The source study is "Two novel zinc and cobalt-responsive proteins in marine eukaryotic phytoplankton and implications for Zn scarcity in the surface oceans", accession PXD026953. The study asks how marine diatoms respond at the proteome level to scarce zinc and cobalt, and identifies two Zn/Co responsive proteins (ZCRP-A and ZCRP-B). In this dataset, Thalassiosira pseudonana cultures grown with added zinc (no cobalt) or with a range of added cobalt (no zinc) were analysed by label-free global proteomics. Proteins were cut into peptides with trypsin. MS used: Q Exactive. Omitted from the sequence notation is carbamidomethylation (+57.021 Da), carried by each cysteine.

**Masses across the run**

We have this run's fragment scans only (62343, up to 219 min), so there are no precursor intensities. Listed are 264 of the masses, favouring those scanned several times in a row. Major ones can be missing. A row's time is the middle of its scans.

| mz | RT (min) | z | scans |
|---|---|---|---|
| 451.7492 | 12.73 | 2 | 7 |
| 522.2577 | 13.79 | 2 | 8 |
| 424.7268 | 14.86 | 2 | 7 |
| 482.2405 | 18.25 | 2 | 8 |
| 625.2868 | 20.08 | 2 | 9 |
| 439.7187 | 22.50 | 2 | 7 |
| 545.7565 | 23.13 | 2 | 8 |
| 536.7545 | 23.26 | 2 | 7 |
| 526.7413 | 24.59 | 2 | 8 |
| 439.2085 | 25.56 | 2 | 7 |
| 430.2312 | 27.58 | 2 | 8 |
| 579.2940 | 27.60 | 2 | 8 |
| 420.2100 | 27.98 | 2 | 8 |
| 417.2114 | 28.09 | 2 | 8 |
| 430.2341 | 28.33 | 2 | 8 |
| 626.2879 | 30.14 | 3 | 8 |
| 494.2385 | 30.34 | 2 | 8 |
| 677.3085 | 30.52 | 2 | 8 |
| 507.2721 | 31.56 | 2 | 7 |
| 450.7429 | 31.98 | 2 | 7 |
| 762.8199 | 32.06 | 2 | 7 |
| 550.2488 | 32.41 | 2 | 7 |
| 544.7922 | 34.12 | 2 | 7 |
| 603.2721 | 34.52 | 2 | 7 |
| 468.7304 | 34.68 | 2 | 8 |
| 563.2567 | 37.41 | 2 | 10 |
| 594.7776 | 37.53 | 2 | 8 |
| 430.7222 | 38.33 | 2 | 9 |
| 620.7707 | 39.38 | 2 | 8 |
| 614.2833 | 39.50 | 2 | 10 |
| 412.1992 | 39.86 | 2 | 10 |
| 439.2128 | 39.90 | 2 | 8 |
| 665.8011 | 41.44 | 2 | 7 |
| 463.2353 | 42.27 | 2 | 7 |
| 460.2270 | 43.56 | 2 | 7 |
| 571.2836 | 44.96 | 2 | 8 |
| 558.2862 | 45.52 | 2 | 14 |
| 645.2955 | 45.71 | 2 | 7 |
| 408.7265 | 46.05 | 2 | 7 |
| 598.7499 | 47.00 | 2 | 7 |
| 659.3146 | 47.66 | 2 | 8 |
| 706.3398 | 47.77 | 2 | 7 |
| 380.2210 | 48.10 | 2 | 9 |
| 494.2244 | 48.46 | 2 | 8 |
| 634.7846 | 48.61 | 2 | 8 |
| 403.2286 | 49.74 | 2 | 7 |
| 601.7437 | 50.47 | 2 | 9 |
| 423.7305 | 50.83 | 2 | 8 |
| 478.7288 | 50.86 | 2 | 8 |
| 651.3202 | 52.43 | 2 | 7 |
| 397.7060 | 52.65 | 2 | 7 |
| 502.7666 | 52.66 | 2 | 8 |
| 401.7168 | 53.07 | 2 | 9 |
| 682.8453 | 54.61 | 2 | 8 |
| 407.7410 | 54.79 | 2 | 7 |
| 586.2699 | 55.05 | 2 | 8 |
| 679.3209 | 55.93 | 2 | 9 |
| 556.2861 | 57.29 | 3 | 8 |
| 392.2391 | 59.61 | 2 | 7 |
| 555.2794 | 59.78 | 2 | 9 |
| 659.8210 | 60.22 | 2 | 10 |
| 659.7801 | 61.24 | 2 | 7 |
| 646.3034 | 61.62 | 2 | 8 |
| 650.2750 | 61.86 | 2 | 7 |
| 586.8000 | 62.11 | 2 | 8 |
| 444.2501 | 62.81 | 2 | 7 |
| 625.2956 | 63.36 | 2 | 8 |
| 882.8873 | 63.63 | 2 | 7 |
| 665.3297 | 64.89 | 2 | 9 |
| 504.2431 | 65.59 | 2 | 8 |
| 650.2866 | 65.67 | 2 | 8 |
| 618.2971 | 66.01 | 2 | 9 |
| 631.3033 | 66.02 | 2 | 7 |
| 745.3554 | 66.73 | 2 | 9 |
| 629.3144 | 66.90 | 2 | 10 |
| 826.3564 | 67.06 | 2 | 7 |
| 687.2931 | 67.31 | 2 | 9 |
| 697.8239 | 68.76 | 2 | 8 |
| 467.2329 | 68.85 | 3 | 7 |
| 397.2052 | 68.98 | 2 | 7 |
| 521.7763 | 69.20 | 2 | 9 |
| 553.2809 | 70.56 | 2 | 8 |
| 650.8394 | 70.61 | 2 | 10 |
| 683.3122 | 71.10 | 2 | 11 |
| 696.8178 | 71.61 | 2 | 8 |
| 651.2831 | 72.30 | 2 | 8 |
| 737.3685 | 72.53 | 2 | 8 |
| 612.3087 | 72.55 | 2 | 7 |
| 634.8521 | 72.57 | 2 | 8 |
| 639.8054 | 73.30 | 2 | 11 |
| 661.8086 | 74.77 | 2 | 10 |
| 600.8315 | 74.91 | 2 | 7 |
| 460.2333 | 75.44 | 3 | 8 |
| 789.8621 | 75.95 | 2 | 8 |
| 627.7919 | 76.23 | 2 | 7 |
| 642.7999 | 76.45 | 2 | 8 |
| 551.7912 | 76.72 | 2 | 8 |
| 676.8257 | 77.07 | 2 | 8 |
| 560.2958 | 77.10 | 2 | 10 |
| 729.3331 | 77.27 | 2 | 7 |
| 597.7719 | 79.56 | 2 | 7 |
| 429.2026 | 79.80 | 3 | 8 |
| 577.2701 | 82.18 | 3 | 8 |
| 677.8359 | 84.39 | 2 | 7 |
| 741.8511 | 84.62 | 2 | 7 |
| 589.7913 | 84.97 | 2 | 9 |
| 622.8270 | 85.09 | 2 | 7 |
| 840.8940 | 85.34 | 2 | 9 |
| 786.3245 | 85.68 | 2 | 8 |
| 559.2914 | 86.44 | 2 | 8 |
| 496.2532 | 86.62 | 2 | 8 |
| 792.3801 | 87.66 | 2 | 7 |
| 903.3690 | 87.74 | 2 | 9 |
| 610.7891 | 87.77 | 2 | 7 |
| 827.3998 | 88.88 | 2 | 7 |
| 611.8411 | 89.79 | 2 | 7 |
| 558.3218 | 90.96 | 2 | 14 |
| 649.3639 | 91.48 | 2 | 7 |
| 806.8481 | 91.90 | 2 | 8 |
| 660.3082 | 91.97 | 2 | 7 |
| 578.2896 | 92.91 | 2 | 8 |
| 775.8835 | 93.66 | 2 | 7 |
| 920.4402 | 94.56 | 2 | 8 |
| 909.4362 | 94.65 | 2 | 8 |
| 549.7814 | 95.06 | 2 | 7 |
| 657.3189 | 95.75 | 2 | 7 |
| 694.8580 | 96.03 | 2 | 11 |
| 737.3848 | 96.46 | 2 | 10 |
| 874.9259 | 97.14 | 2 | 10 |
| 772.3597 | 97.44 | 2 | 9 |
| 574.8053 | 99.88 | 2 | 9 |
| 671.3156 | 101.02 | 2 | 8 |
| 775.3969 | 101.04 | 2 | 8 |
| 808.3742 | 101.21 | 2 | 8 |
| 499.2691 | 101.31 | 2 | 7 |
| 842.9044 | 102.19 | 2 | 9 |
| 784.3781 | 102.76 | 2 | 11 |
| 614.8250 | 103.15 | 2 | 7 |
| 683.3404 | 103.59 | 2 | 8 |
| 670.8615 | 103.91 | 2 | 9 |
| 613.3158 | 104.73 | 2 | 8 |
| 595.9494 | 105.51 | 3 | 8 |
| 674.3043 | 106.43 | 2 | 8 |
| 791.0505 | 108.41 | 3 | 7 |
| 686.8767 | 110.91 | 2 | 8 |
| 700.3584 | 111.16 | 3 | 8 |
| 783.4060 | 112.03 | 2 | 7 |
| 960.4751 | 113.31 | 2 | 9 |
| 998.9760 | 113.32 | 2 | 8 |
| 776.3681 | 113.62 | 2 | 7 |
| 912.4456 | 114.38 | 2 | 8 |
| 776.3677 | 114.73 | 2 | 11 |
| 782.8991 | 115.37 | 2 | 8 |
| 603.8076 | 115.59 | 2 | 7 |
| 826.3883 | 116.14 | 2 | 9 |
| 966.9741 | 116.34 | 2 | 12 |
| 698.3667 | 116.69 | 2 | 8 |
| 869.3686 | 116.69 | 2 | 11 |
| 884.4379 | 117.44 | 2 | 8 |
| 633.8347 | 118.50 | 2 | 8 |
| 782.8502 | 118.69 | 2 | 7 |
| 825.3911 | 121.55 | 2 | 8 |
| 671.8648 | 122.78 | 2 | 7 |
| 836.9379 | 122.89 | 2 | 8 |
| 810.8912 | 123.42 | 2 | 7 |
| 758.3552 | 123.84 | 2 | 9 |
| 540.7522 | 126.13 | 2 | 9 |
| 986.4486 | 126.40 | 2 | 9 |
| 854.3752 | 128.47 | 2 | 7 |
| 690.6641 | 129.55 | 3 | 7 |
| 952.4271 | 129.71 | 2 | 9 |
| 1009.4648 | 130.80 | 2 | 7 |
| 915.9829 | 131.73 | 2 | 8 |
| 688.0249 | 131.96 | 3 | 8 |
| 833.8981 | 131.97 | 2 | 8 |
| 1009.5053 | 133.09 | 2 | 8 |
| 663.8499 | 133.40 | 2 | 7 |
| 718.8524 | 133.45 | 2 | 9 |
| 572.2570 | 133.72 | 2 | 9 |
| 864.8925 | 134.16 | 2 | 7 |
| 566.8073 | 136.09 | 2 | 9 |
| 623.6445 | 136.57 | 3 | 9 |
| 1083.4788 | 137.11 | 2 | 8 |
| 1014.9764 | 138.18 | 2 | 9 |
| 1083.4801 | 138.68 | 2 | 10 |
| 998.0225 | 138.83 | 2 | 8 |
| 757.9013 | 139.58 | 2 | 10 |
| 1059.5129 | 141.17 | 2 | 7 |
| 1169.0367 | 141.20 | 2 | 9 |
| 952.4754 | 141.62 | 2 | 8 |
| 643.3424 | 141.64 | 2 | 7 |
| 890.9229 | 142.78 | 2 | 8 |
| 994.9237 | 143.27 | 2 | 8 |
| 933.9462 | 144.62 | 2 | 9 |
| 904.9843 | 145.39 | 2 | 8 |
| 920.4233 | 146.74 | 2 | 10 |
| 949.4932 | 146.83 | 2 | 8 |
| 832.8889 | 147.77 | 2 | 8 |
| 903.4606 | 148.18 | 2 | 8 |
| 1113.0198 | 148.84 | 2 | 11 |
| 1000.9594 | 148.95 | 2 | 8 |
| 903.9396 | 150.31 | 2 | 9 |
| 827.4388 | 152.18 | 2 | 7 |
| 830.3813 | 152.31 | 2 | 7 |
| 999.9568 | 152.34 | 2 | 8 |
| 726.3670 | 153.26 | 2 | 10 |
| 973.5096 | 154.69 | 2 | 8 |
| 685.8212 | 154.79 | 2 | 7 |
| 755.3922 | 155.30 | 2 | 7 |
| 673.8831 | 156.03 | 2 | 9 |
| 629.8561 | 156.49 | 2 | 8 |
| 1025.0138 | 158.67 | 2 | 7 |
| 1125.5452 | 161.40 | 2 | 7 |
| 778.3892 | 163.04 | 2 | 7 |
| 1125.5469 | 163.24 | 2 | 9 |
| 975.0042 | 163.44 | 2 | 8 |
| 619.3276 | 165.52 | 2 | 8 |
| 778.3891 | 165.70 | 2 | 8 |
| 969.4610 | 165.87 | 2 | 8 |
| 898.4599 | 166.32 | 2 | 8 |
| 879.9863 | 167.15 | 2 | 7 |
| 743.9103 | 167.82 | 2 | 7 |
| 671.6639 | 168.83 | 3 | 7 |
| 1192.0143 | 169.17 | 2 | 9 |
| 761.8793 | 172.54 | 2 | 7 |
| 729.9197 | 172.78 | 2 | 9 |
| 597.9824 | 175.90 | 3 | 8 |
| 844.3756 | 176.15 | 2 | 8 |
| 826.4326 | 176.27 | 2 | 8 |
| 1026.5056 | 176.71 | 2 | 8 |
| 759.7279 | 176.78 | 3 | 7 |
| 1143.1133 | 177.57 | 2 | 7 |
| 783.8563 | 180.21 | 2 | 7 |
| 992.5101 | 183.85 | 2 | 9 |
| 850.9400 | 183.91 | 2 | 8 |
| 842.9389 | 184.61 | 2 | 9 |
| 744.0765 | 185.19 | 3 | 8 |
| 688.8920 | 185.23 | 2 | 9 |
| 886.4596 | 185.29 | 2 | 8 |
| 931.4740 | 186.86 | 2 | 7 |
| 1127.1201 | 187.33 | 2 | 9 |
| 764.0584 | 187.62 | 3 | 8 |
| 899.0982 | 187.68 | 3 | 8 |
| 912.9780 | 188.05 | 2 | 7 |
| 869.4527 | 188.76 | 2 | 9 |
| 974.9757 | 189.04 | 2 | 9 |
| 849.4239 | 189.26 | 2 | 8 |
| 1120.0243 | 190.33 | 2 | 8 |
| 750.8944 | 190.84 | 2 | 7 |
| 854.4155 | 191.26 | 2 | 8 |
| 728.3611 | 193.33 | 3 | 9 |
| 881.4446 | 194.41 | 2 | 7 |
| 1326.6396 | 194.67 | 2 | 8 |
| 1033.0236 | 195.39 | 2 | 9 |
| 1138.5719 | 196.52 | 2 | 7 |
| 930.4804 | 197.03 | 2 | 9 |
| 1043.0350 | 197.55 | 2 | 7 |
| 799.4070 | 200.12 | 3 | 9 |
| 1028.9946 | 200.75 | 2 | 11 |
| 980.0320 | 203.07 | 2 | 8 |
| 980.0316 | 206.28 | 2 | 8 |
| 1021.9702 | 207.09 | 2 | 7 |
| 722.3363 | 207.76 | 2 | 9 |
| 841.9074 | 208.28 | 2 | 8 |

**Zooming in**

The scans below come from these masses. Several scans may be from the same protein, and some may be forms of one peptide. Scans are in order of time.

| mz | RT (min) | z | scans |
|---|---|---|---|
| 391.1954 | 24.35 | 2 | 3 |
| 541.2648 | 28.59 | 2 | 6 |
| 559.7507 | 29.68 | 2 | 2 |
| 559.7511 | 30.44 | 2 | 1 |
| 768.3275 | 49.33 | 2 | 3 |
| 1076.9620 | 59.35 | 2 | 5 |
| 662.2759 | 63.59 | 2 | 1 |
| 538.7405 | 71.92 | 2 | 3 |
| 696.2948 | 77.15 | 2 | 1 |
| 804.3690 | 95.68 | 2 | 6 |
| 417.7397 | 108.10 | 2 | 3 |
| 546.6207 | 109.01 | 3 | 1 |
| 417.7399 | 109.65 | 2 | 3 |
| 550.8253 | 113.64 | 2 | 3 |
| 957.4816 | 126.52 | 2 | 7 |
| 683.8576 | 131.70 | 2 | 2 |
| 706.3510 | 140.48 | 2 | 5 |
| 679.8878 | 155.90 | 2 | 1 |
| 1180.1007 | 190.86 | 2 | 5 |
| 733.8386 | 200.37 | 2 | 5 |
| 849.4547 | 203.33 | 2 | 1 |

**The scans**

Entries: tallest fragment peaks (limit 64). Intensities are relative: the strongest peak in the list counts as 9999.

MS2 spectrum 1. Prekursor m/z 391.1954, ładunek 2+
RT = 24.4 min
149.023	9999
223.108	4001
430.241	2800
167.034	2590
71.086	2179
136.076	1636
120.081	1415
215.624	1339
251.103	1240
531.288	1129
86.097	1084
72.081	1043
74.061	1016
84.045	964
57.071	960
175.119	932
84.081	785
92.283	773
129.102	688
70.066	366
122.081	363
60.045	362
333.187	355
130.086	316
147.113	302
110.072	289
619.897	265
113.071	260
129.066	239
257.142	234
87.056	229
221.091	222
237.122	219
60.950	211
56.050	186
Annotation: 175.12 -> y1+, 333.19 -> y3+, 430.24 -> y4+, 215.62 -> y4++, 531.29 -> y5+, 251.10 -> b2+, 257.14 -> y5-H2O++, 60.05 -> a1+, 223.11 -> a2+, 70.07 -> imm(P), 74.06 -> imm(T), 136.08 -> imm(Y)
Leading candidate: SYTPGTR
How sure: high, 98%
Source protein: Large ribosomal subunit protein uL2c (rpl2, A0T0X5, Thalassiosira pseudonana)

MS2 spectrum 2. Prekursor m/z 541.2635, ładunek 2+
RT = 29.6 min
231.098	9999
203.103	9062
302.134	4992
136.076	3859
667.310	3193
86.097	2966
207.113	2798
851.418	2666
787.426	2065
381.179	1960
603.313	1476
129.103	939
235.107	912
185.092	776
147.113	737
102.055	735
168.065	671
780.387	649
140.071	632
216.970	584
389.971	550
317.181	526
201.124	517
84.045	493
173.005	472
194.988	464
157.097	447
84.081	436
Annotation: 147.11 -> y1+, 381.18 -> y3+, 667.31 -> y6+, 780.39 -> y7+, 851.42 -> y8+, 231.10 -> b2+, 302.13 -> b3+, 129.10 -> y1-H2O+, 317.18 -> y3-CH4SO+, 787.43 -> y8-CH4SO+, 203.10 -> a2+, 201.12 -> int(LS), 84.05 -> imm(E-H2O), 84.08 -> imm(K-NH3), 86.10 -> imm(L/I), 102.06 -> imm(E)
Leading candidate: TEALSQASM(+15.99)K
How sure: high, 99%
Source protein: Chaperone, heat shock protein 70 (dnaK, B5YMV8, Thalassiosira pseudonana)

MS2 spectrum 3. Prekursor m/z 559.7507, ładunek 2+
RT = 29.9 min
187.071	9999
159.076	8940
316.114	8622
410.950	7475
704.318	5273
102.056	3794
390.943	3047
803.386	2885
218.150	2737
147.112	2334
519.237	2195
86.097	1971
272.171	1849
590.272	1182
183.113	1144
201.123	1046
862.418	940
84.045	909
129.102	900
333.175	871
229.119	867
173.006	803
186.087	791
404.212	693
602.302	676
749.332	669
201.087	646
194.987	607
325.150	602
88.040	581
Annotation: 147.11 -> y1+, 218.15 -> y2+, 333.18 -> y3+, 404.21 -> y4+, 519.24 -> y5+, 590.27 -> y6+, 704.32 -> y7+, 803.39 -> y8+, 187.07 -> b2+, 316.11 -> b3+, 129.10 -> y1-H2O+, 201.12 -> y2-NH3+, 88.04 -> a1+, 159.08 -> a2+, 186.09 -> int(NA), 201.09 -> int(AE), 229.12 -> int(EV), 84.05 -> imm(E-H2O), 102.06 -> imm(E)
Leading candidate: DAEVNADADAK
How sure: high, 99%
Source protein: Chaperone, heat shock protein 70 (dnaK, B5YMV8, Thalassiosira pseudonana)

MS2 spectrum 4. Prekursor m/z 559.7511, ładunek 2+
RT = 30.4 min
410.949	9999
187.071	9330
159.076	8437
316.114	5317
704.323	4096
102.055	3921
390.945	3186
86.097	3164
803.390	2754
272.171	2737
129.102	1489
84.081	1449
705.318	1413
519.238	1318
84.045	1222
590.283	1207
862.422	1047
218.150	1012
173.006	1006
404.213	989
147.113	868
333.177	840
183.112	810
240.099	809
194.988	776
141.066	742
Same precursor as scan 3. The peaks in common include scan 3's y1+, y2+, y3+, y4+, y5+, y6+, y7+ and y8+.
Annotation: 147.11 -> y1+, 218.15 -> y2+, 333.18 -> y3+, 404.21 -> y4+, 519.24 -> y5+, 590.28 -> y6+, 704.32 -> y7+, 803.39 -> y8+, 187.07 -> b2+, 316.11 -> b3+, 129.10 -> y1-H2O+, 159.08 -> a2+, 84.05 -> imm(E-H2O), 84.08 -> imm(K-NH3), 102.06 -> imm(E)
Leading candidate: DAEVNADADAK
How sure: high, 99%
Source protein: Chaperone, heat shock protein 70 (dnaK, B5YMV8, Thalassiosira pseudonana)

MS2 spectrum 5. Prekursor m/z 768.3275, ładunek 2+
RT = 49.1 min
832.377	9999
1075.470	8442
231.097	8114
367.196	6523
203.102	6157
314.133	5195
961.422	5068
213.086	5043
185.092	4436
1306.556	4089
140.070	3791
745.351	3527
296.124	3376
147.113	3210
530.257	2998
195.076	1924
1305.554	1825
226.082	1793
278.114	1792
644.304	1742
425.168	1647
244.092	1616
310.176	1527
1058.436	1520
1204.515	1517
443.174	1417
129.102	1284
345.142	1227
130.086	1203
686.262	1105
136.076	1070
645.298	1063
Annotation: 147.11 -> y1+, 310.18 -> y2+, 367.20 -> y3+, 530.26 -> y4+, 644.30 -> y5+, 745.35 -> y6+, 832.38 -> y7+, 961.42 -> y8+, 1075.47 -> y9+, 1204.52 -> y10+, 1305.55 -> y11+, 231.10 -> b2+, 129.10 -> y1-H2O+, 130.09 -> y1-NH3+, 1058.44 -> y9-NH3+, 213.09 -> b2-H2O+, 314.13 -> b3-H2O+, 443.17 -> b4-H2O+, 686.26 -> b6-H2O+, 203.10 -> a2+, 226.08 -> int(EN-H2O), 244.09 -> int(EN), 278.11 -> int(NY), 345.14 -> int(TEN), 136.08 -> imm(Y)
Leading candidate: ETTENESTNYGYK
How sure: high, 99%
Source protein: Photosystem II protein D1 (psbA, A0T0W2, Thalassiosira pseudonana)

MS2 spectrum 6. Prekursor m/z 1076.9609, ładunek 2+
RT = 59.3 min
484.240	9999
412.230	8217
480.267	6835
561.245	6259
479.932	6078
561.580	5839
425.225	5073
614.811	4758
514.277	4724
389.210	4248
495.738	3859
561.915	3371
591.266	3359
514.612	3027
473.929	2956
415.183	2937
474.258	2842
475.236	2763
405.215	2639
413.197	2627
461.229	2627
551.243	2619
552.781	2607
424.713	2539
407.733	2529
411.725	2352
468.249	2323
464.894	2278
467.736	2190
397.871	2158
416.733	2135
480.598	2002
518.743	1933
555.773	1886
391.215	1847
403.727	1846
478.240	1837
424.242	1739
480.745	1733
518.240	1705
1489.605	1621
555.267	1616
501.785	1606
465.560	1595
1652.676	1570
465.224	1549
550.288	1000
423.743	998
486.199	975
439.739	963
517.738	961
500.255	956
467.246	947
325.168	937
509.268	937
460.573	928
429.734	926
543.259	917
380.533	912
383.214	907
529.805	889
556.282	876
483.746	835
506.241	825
Annotation: 1489.61 -> y15+, 1652.68 -> y16+
Leading candidate: MGQAIYGQQQGGDNDGGAEEK
How sure: low, 60%
Source protein: Chaperone, heat shock protein 70 (dnaK, B5YMV8, Thalassiosira pseudonana), if the peptide is right

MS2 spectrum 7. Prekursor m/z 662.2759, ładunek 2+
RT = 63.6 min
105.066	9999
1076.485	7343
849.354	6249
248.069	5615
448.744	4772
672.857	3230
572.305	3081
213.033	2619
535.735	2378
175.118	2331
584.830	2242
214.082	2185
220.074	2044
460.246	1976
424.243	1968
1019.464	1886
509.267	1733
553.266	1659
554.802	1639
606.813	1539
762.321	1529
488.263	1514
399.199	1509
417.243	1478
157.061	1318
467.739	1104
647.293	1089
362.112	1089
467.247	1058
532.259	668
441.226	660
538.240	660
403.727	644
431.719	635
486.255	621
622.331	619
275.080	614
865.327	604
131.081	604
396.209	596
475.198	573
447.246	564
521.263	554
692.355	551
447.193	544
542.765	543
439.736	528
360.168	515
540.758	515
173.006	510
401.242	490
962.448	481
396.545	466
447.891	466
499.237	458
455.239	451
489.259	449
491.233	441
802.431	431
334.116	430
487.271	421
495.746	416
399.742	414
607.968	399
Annotation: 175.12 -> y1+, 417.24 -> y3+, 647.29 -> y5+, 762.32 -> y6+, 849.35 -> y7+, 962.45 -> y8+, 1019.46 -> y9+, 1076.49 -> y10+, 248.07 -> b2+, 362.11 -> b4+, 475.20 -> b5+, 220.07 -> a2+, 334.12 -> a4+, 275.08 -> int(CGG)
Leading candidate: SCGGLSDDDIER
How sure: high, 99%
Source protein: Chaperone, heat shock protein 70 (dnaK, B5YMV8, Thalassiosira pseudonana)

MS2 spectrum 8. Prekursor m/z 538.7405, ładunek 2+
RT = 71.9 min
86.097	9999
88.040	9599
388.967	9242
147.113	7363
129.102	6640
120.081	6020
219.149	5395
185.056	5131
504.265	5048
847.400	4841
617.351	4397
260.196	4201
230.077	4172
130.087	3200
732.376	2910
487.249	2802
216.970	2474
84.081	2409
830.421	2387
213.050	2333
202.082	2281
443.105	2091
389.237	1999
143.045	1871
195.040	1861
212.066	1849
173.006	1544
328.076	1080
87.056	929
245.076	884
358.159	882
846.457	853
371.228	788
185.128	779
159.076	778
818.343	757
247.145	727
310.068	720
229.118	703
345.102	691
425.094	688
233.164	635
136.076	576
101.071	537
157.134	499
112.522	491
Annotation: 147.11 -> y1+, 260.20 -> y2+, 389.24 -> y3+, 504.27 -> y4+, 617.35 -> y5+, 732.38 -> y6+, 847.40 -> y7+, 230.08 -> b2+, 345.10 -> b3+, 129.10 -> y1-H2O+, 130.09 -> y1-NH3+, 371.23 -> y3-H2O+, 212.07 -> b2-H2O+, 213.05 -> b2-NH3+, 328.08 -> b3-NH3+, 443.11 -> b4-NH3+, 88.04 -> a1+, 202.08 -> a2+, 229.12 -> int(DL), 245.08 -> int(DE), 358.16 -> int(LDE), 84.08 -> imm(K-NH3), 86.10 -> imm(L/I), 87.06 -> imm(N)
Leading candidate: DNDDLDELK
How sure: high, 99%
Source protein: Chaperone, heat shock protein 70 (dnaK, B5YMV8, Thalassiosira pseudonana)

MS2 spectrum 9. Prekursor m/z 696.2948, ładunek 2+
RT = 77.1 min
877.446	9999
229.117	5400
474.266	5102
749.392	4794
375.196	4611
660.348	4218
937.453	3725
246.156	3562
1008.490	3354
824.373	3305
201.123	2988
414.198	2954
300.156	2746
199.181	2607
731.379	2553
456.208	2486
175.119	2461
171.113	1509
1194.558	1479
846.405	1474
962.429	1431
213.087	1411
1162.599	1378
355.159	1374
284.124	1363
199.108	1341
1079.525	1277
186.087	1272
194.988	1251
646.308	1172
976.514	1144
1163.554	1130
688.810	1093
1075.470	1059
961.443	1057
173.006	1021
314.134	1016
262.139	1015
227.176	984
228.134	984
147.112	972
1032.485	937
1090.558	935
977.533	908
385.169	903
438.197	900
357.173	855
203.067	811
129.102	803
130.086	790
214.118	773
Annotation: 175.12 -> y1+, 246.16 -> y2+, 375.20 -> y3+, 474.27 -> y4+, 660.35 -> y5+, 731.38 -> y6+, 846.41 -> y7+, 961.44 -> y8+, 1075.47 -> y9+, 203.07 -> b2+
Leading candidate: SDNNDDAWVEAR
How sure: high, 99%
Source protein: Chaperone, heat shock protein 70 (dnaK, B5YMV8, Thalassiosira pseudonana)
Apparently also in the isolation window: VEANVGAPQVSYR, charge 2, m/z 695.36; its peaks: 229.12 -> b2+, 300.16 -> b3+, 414.20 -> b4+, 749.39 -> y6+, 877.45 -> y8+, 976.51 -> y9+, 1090.56 -> y10+

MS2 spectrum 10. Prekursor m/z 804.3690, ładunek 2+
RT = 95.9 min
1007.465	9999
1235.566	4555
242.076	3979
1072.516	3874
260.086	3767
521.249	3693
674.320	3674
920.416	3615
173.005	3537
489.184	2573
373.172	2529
Annotation: 521.25 -> y4+, 920.42 -> y8+, 1007.47 -> y9+, 1235.57 -> y11+, 260.09 -> b3+, 373.17 -> b4+, 242.08 -> b3-H2O+
Leading candidate: DSGIDLSGDNLAM(+15.99)QR
How sure: fairly high, 90%
Source protein: Chaperone, heat shock protein 70 (dnaK, B5YMV8, Thalassiosira pseudonana)

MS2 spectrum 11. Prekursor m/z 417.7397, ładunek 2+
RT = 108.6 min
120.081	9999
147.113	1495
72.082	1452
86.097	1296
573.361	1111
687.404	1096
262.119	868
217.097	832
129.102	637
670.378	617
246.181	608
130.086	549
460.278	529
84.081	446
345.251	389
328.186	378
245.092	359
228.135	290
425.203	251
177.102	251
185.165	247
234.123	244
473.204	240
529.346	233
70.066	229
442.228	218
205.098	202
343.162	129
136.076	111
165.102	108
Annotation: 147.11 -> y1+, 246.18 -> y2+, 345.25 -> y3+, 460.28 -> y4+, 573.36 -> y5+, 687.40 -> y6+, 262.12 -> b2+, 129.10 -> y1-H2O+, 130.09 -> y1-NH3+, 670.38 -> y6-NH3+, 245.09 -> b2-NH3+, 473.20 -> b4-NH3+, 234.12 -> a2+, 228.14 -> int(NL), 328.19 -> int(LDV), 343.16 -> int(NLD), 442.23 -> int(NLDV), 72.08 -> imm(V), 84.08 -> imm(K-NH3), 86.10 -> imm(L/I), 120.08 -> imm(F)
Leading candidate: FNLDVVK
How sure: high, 99%
Source protein: Uncharacterized protein (THAPSDRAFT_25840, B8CG97, Thalassiosira pseudonana)

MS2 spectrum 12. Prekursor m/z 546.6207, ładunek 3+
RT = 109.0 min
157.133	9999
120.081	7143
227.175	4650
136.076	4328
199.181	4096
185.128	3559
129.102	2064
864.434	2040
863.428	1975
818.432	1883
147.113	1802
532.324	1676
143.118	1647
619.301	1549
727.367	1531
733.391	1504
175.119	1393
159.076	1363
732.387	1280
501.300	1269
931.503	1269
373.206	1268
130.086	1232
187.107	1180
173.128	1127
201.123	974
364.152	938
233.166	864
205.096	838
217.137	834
Annotation: 147.11 -> y1+, 373.21 -> y3+, 187.11 -> y3++, 501.30 -> y4+, 818.43 -> y7+, 931.50 -> y8+, 185.13 -> b2+, 129.10 -> y1-H2O+, 130.09 -> y1-NH3+, 157.13 -> a2+, 159.08 -> int(SA), 173.13 -> int(LS-CO), 201.12 -> int(LS), 364.15 -> int(FSE), 120.08 -> imm(F)
Leading candidate: ALSAFSEITTDKPEK via the M+1 peak
How sure: fairly high, 90%
Source protein: Large ribosomal subunit protein uL2c (rpl2, A0T0X5, Thalassiosira pseudonana)

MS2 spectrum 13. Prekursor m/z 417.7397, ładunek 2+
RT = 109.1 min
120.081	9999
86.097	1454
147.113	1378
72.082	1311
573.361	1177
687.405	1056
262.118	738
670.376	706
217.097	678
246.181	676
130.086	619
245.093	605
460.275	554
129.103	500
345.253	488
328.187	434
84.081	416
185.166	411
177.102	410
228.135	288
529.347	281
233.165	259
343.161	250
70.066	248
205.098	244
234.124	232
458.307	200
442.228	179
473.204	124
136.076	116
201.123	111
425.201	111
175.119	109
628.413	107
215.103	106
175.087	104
The same precursor as scan 11. The peaks in common include scan 11's b2+, y1+, y2+, y3+, y4+, y5+ and y6+.
Annotation: 147.11 -> y1+, 246.18 -> y2+, 345.25 -> y3+, 460.28 -> y4+, 573.36 -> y5+, 687.41 -> y6+, 262.12 -> b2+, 129.10 -> y1-H2O+, 130.09 -> y1-NH3+, 670.38 -> y6-NH3+, 245.09 -> b2-NH3+, 473.20 -> b4-NH3+, 234.12 -> a2+, 215.10 -> int(DV), 228.14 -> int(NL), 328.19 -> int(LDV), 343.16 -> int(NLD), 442.23 -> int(NLDV), 72.08 -> imm(V), 84.08 -> imm(K-NH3), 86.10 -> imm(L/I), 120.08 -> imm(F)
Leading candidate: FNLDVVK
How sure: high, 99%
Source protein: Uncharacterized protein (THAPSDRAFT_25840, B8CG97, Thalassiosira pseudonana)

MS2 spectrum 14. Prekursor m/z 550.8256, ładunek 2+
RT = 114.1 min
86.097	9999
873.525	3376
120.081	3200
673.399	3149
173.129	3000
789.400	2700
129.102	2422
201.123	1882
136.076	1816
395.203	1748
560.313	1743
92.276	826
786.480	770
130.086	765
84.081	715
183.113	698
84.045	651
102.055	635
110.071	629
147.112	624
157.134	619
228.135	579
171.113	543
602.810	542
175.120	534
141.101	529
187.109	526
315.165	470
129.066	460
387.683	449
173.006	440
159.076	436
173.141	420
Annotation: 175.12 -> y1+, 560.31 -> y5+, 673.40 -> y6+, 786.48 -> y7+, 873.53 -> y8+, 129.07 -> b2+, 228.14 -> b3+, 315.17 -> b4+, 159.08 -> int(TG), 171.11 -> int(GI), 173.13 -> int(SL-CO), 183.11 -> int(SL-H2O), 187.11 -> int(VS), 201.12 -> int(SL), 86.10 -> imm(L/I)
Leading candidate: AGVSLLNTGIR
How sure: high, 99%
Source protein: V-type proton ATPase proteolipid subunit (THAPSDRAFT_37834, B8LCT5, Thalassiosira pseudonana)

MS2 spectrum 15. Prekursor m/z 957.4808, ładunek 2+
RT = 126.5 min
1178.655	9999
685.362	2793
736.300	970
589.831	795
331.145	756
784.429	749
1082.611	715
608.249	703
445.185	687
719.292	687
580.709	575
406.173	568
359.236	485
Annotation: 359.24 -> y3+, 685.36 -> y7+, 784.43 -> y8+, 1178.66 -> y12+, 589.83 -> y12++, 331.15 -> b3+, 445.19 -> b4+, 608.25 -> b5+, 736.30 -> b6+, 719.29 -> b6-NH3+, 406.17 -> int(NYQ)
Leading candidate: CGINYQPPTVVPGGDLAR
How sure: fairly high, 90%
Source protein: Tubulin alpha chain (TUB1, B8C832, Thalassiosira pseudonana)

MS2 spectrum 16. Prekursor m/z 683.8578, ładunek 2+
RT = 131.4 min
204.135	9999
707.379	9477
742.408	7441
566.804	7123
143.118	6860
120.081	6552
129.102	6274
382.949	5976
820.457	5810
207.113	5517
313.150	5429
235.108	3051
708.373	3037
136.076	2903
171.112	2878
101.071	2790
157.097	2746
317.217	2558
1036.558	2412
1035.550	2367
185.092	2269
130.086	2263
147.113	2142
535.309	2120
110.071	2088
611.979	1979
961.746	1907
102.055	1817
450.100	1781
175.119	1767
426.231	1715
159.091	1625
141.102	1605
Annotation: 147.11 -> y1+, 204.14 -> y2+, 317.22 -> y3+, 707.38 -> y7+, 820.46 -> y8+, 1035.55 -> y10+, 566.80 -> y11++, 235.11 -> b2+, 129.10 -> y1-H2O+, 130.09 -> y1-NH3+, 207.11 -> a2+, 143.12 -> int(IG-CO), 157.10 -> int(SP-CO), 171.11 -> int(IG), 185.09 -> int(SP), 313.15 -> int(PSQ), 101.07 -> imm(Q), 120.08 -> imm(F), 1036.56 -> y10+ 13C
Leading candidate: FSPSQIGSM(+15.99)VLGK
How sure: fairly high, 95%
Source protein: Chaperone, heat shock protein 70 (dnaK, B5YMV8, Thalassiosira pseudonana)

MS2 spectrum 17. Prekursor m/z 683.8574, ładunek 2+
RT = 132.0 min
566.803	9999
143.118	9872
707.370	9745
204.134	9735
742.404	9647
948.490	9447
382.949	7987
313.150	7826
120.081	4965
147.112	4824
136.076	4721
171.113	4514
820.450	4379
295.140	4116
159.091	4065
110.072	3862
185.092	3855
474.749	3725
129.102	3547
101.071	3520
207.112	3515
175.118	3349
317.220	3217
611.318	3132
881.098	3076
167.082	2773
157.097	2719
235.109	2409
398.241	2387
The same precursor as scan 16. Shared peaks include scan 16's b2+, y1+, y2+, y3+, y7+, y8+ and y11++.
Annotation: 147.11 -> y1+, 204.13 -> y2+, 317.22 -> y3+, 707.37 -> y7+, 820.45 -> y8+, 566.80 -> y11++, 235.11 -> b2+, 129.10 -> y1-H2O+, 207.11 -> a2+, 295.14 -> int(PSQ-H2O), 313.15 -> int(PSQ), 101.07 -> imm(Q), 120.08 -> imm(F)
Leading candidate: FSPSQIGSM(+15.99)VLGK
How sure: fairly high, 90%
Source protein: Chaperone, heat shock protein 70 (dnaK, B5YMV8, Thalassiosira pseudonana)

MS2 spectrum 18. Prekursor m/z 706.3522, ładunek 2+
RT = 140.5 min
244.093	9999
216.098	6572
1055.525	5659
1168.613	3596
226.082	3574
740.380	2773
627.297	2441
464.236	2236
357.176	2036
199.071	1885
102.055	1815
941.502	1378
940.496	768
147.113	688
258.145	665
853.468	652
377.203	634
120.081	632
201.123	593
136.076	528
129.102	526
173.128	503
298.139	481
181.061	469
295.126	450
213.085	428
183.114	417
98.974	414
Annotation: 147.11 -> y1+, 377.20 -> y3+, 464.24 -> y4+, 627.30 -> y5+, 740.38 -> y6+, 853.47 -> y7+, 940.50 -> y8+, 1055.53 -> y9+, 1168.61 -> y10+, 244.09 -> b2+, 357.18 -> b3+, 129.10 -> y1-H2O+, 258.15 -> y2-H2O+, 226.08 -> b2-H2O+, 216.10 -> a2+, 173.13 -> int(SL-CO), 183.11 -> int(SL-H2O), 201.12 -> int(SL), 102.06 -> imm(E), 136.08 -> imm(Y)
Leading candidate: NEIDSLIYSTEK
How sure: high, 99%
Source protein: Chaperone, heat shock protein 70 (dnaK, B5YMV8, Thalassiosira pseudonana)

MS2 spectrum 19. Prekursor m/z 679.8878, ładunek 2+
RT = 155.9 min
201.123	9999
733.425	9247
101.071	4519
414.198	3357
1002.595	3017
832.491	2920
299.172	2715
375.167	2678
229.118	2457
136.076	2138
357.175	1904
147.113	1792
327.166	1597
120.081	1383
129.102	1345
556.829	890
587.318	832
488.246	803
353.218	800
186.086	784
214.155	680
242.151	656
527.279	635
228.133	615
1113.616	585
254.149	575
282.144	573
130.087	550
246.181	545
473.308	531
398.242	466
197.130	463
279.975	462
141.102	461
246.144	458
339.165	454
Annotation: 147.11 -> y1+, 246.18 -> y2+, 473.31 -> y4+, 733.43 -> y6+, 832.49 -> y7+, 1002.60 -> y9+, 229.12 -> b2+, 357.18 -> b3+, 414.20 -> b4+, 527.28 -> b5+, 129.10 -> y1-H2O+, 130.09 -> y1-NH3+, 339.17 -> b3-H2O+, 201.12 -> a2+, 186.09 -> int(QG), 197.13 -> int(VP), 214.16 -> int(IQ-CO), 228.13 -> int(NI), 242.15 -> int(IQ), 299.17 -> int(IQG), 375.17 -> int(PYN), 398.24 -> int(QGLV), 488.25 -> int(PYNI), 587.32 -> int(PYNIV), 101.07 -> imm(Q), 136.08 -> imm(Y)
Leading candidate: DIQGLVPYNIVK
How sure: high, 99%
Source protein: Chaperone, heat shock protein 70 (dnaK, B5YMV8, Thalassiosira pseudonana)

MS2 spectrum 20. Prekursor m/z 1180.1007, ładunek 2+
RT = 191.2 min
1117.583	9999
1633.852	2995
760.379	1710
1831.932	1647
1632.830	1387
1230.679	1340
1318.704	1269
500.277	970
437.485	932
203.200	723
Annotation: 760.38 -> y8+, 1117.58 -> y11+, 1632.83 -> y16+, 1831.93 -> y18+
Leading candidate: ELDGLAQTDVSLPFITADATGPK
How sure: low, 60%
Source protein: Chaperone, heat shock protein 70 (dnaK, B5YMV8, Thalassiosira pseudonana), if the peptide is right

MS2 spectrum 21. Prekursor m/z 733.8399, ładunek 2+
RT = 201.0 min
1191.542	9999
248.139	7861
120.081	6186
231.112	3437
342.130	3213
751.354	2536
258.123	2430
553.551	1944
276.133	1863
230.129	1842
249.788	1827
Annotation: -
Leading candidate: no peptide assigned

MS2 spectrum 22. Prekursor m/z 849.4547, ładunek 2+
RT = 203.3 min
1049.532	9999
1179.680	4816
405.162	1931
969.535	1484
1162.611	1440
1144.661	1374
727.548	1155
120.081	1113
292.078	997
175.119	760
Annotation: 175.12 -> y1+, 969.54 -> y9+, 1179.68 -> y11+, 292.08 -> b2+, 405.16 -> b3+
Leading candidate: MCLLPIPELVATSPR via the M+1 peak
How sure: fairly high, 90%
Source protein: 6-phosphofructokinase (PFK1, B8BQP1, Thalassiosira pseudonana)

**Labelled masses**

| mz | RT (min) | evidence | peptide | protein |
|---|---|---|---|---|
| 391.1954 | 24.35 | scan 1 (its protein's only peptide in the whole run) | SYTPGTR | rpl2 (rests on one peptide) |
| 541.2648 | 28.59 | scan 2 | TEALSQASM(+15.99)K | dnaK |
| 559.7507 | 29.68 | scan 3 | DAEVNADADAK | dnaK |
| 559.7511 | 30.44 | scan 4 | DAEVNADADAK | dnaK |
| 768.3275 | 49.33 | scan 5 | ETTENESTNYGYK | psbA |
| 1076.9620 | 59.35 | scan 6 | MGQAIYGQQQGGDNDGGAEEK (uncertain) | dnaK, if the peptide is right |
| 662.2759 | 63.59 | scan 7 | SCGGLSDDDIER | dnaK |
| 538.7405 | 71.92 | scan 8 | DNDDLDELK | dnaK |
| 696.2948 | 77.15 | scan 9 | SDNNDDAWVEAR | dnaK |
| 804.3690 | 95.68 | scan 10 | DSGIDLSGDNLAM(+15.99)QR | dnaK |
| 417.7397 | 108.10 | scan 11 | FNLDVVK | Uncharacterized protein (B8CG97) |
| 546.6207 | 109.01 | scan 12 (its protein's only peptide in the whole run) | ALSAFSEITTDKPEK via the M+1 peak | rpl2 (rests on one peptide) |
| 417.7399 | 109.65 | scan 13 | FNLDVVK | Uncharacterized protein (B8CG97) |
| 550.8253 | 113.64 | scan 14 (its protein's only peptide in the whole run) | AGVSLLNTGIR | V-type proton ATPase proteolipid subunit (B8LCT5) (rests on one peptide) |
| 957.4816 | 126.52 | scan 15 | CGINYQPPTVVPGGDLAR | TUB1 |
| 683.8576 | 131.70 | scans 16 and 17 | FSPSQIGSM(+15.99)VLGK | dnaK |
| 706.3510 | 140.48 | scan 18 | NEIDSLIYSTEK | dnaK |
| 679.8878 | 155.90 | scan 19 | DIQGLVPYNIVK | dnaK |
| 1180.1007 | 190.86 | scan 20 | ELDGLAQTDVSLPFITADATGPK (uncertain) | dnaK, if the peptide is right |
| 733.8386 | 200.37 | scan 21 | unassigned | - |
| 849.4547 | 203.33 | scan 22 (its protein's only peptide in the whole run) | MCLLPIPELVATSPR via the M+1 peak | PFK1 (rests on one peptide) |

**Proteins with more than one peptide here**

- Scans 1 and 12: 2 peptides of Large ribosomal subunit protein uL2c (rpl2, A0T0X5, Thalassiosira pseudonana). These scans cover residues 8-14 and 17-31 of its 275 residues.
- Scans 2, 3, 4, 7, 8, 9, 10, 16, 17, 18 and 19: 9 peptides of Chaperone, heat shock protein 70 (dnaK, B5YMV8, Thalassiosira pseudonana). These scans cover residues 121-144, 148-160, 280-294, 536-547, 551-561, 570-581, 610-618 and 621-630 of its 670 residues. Scans 6 and 20 may belong here too.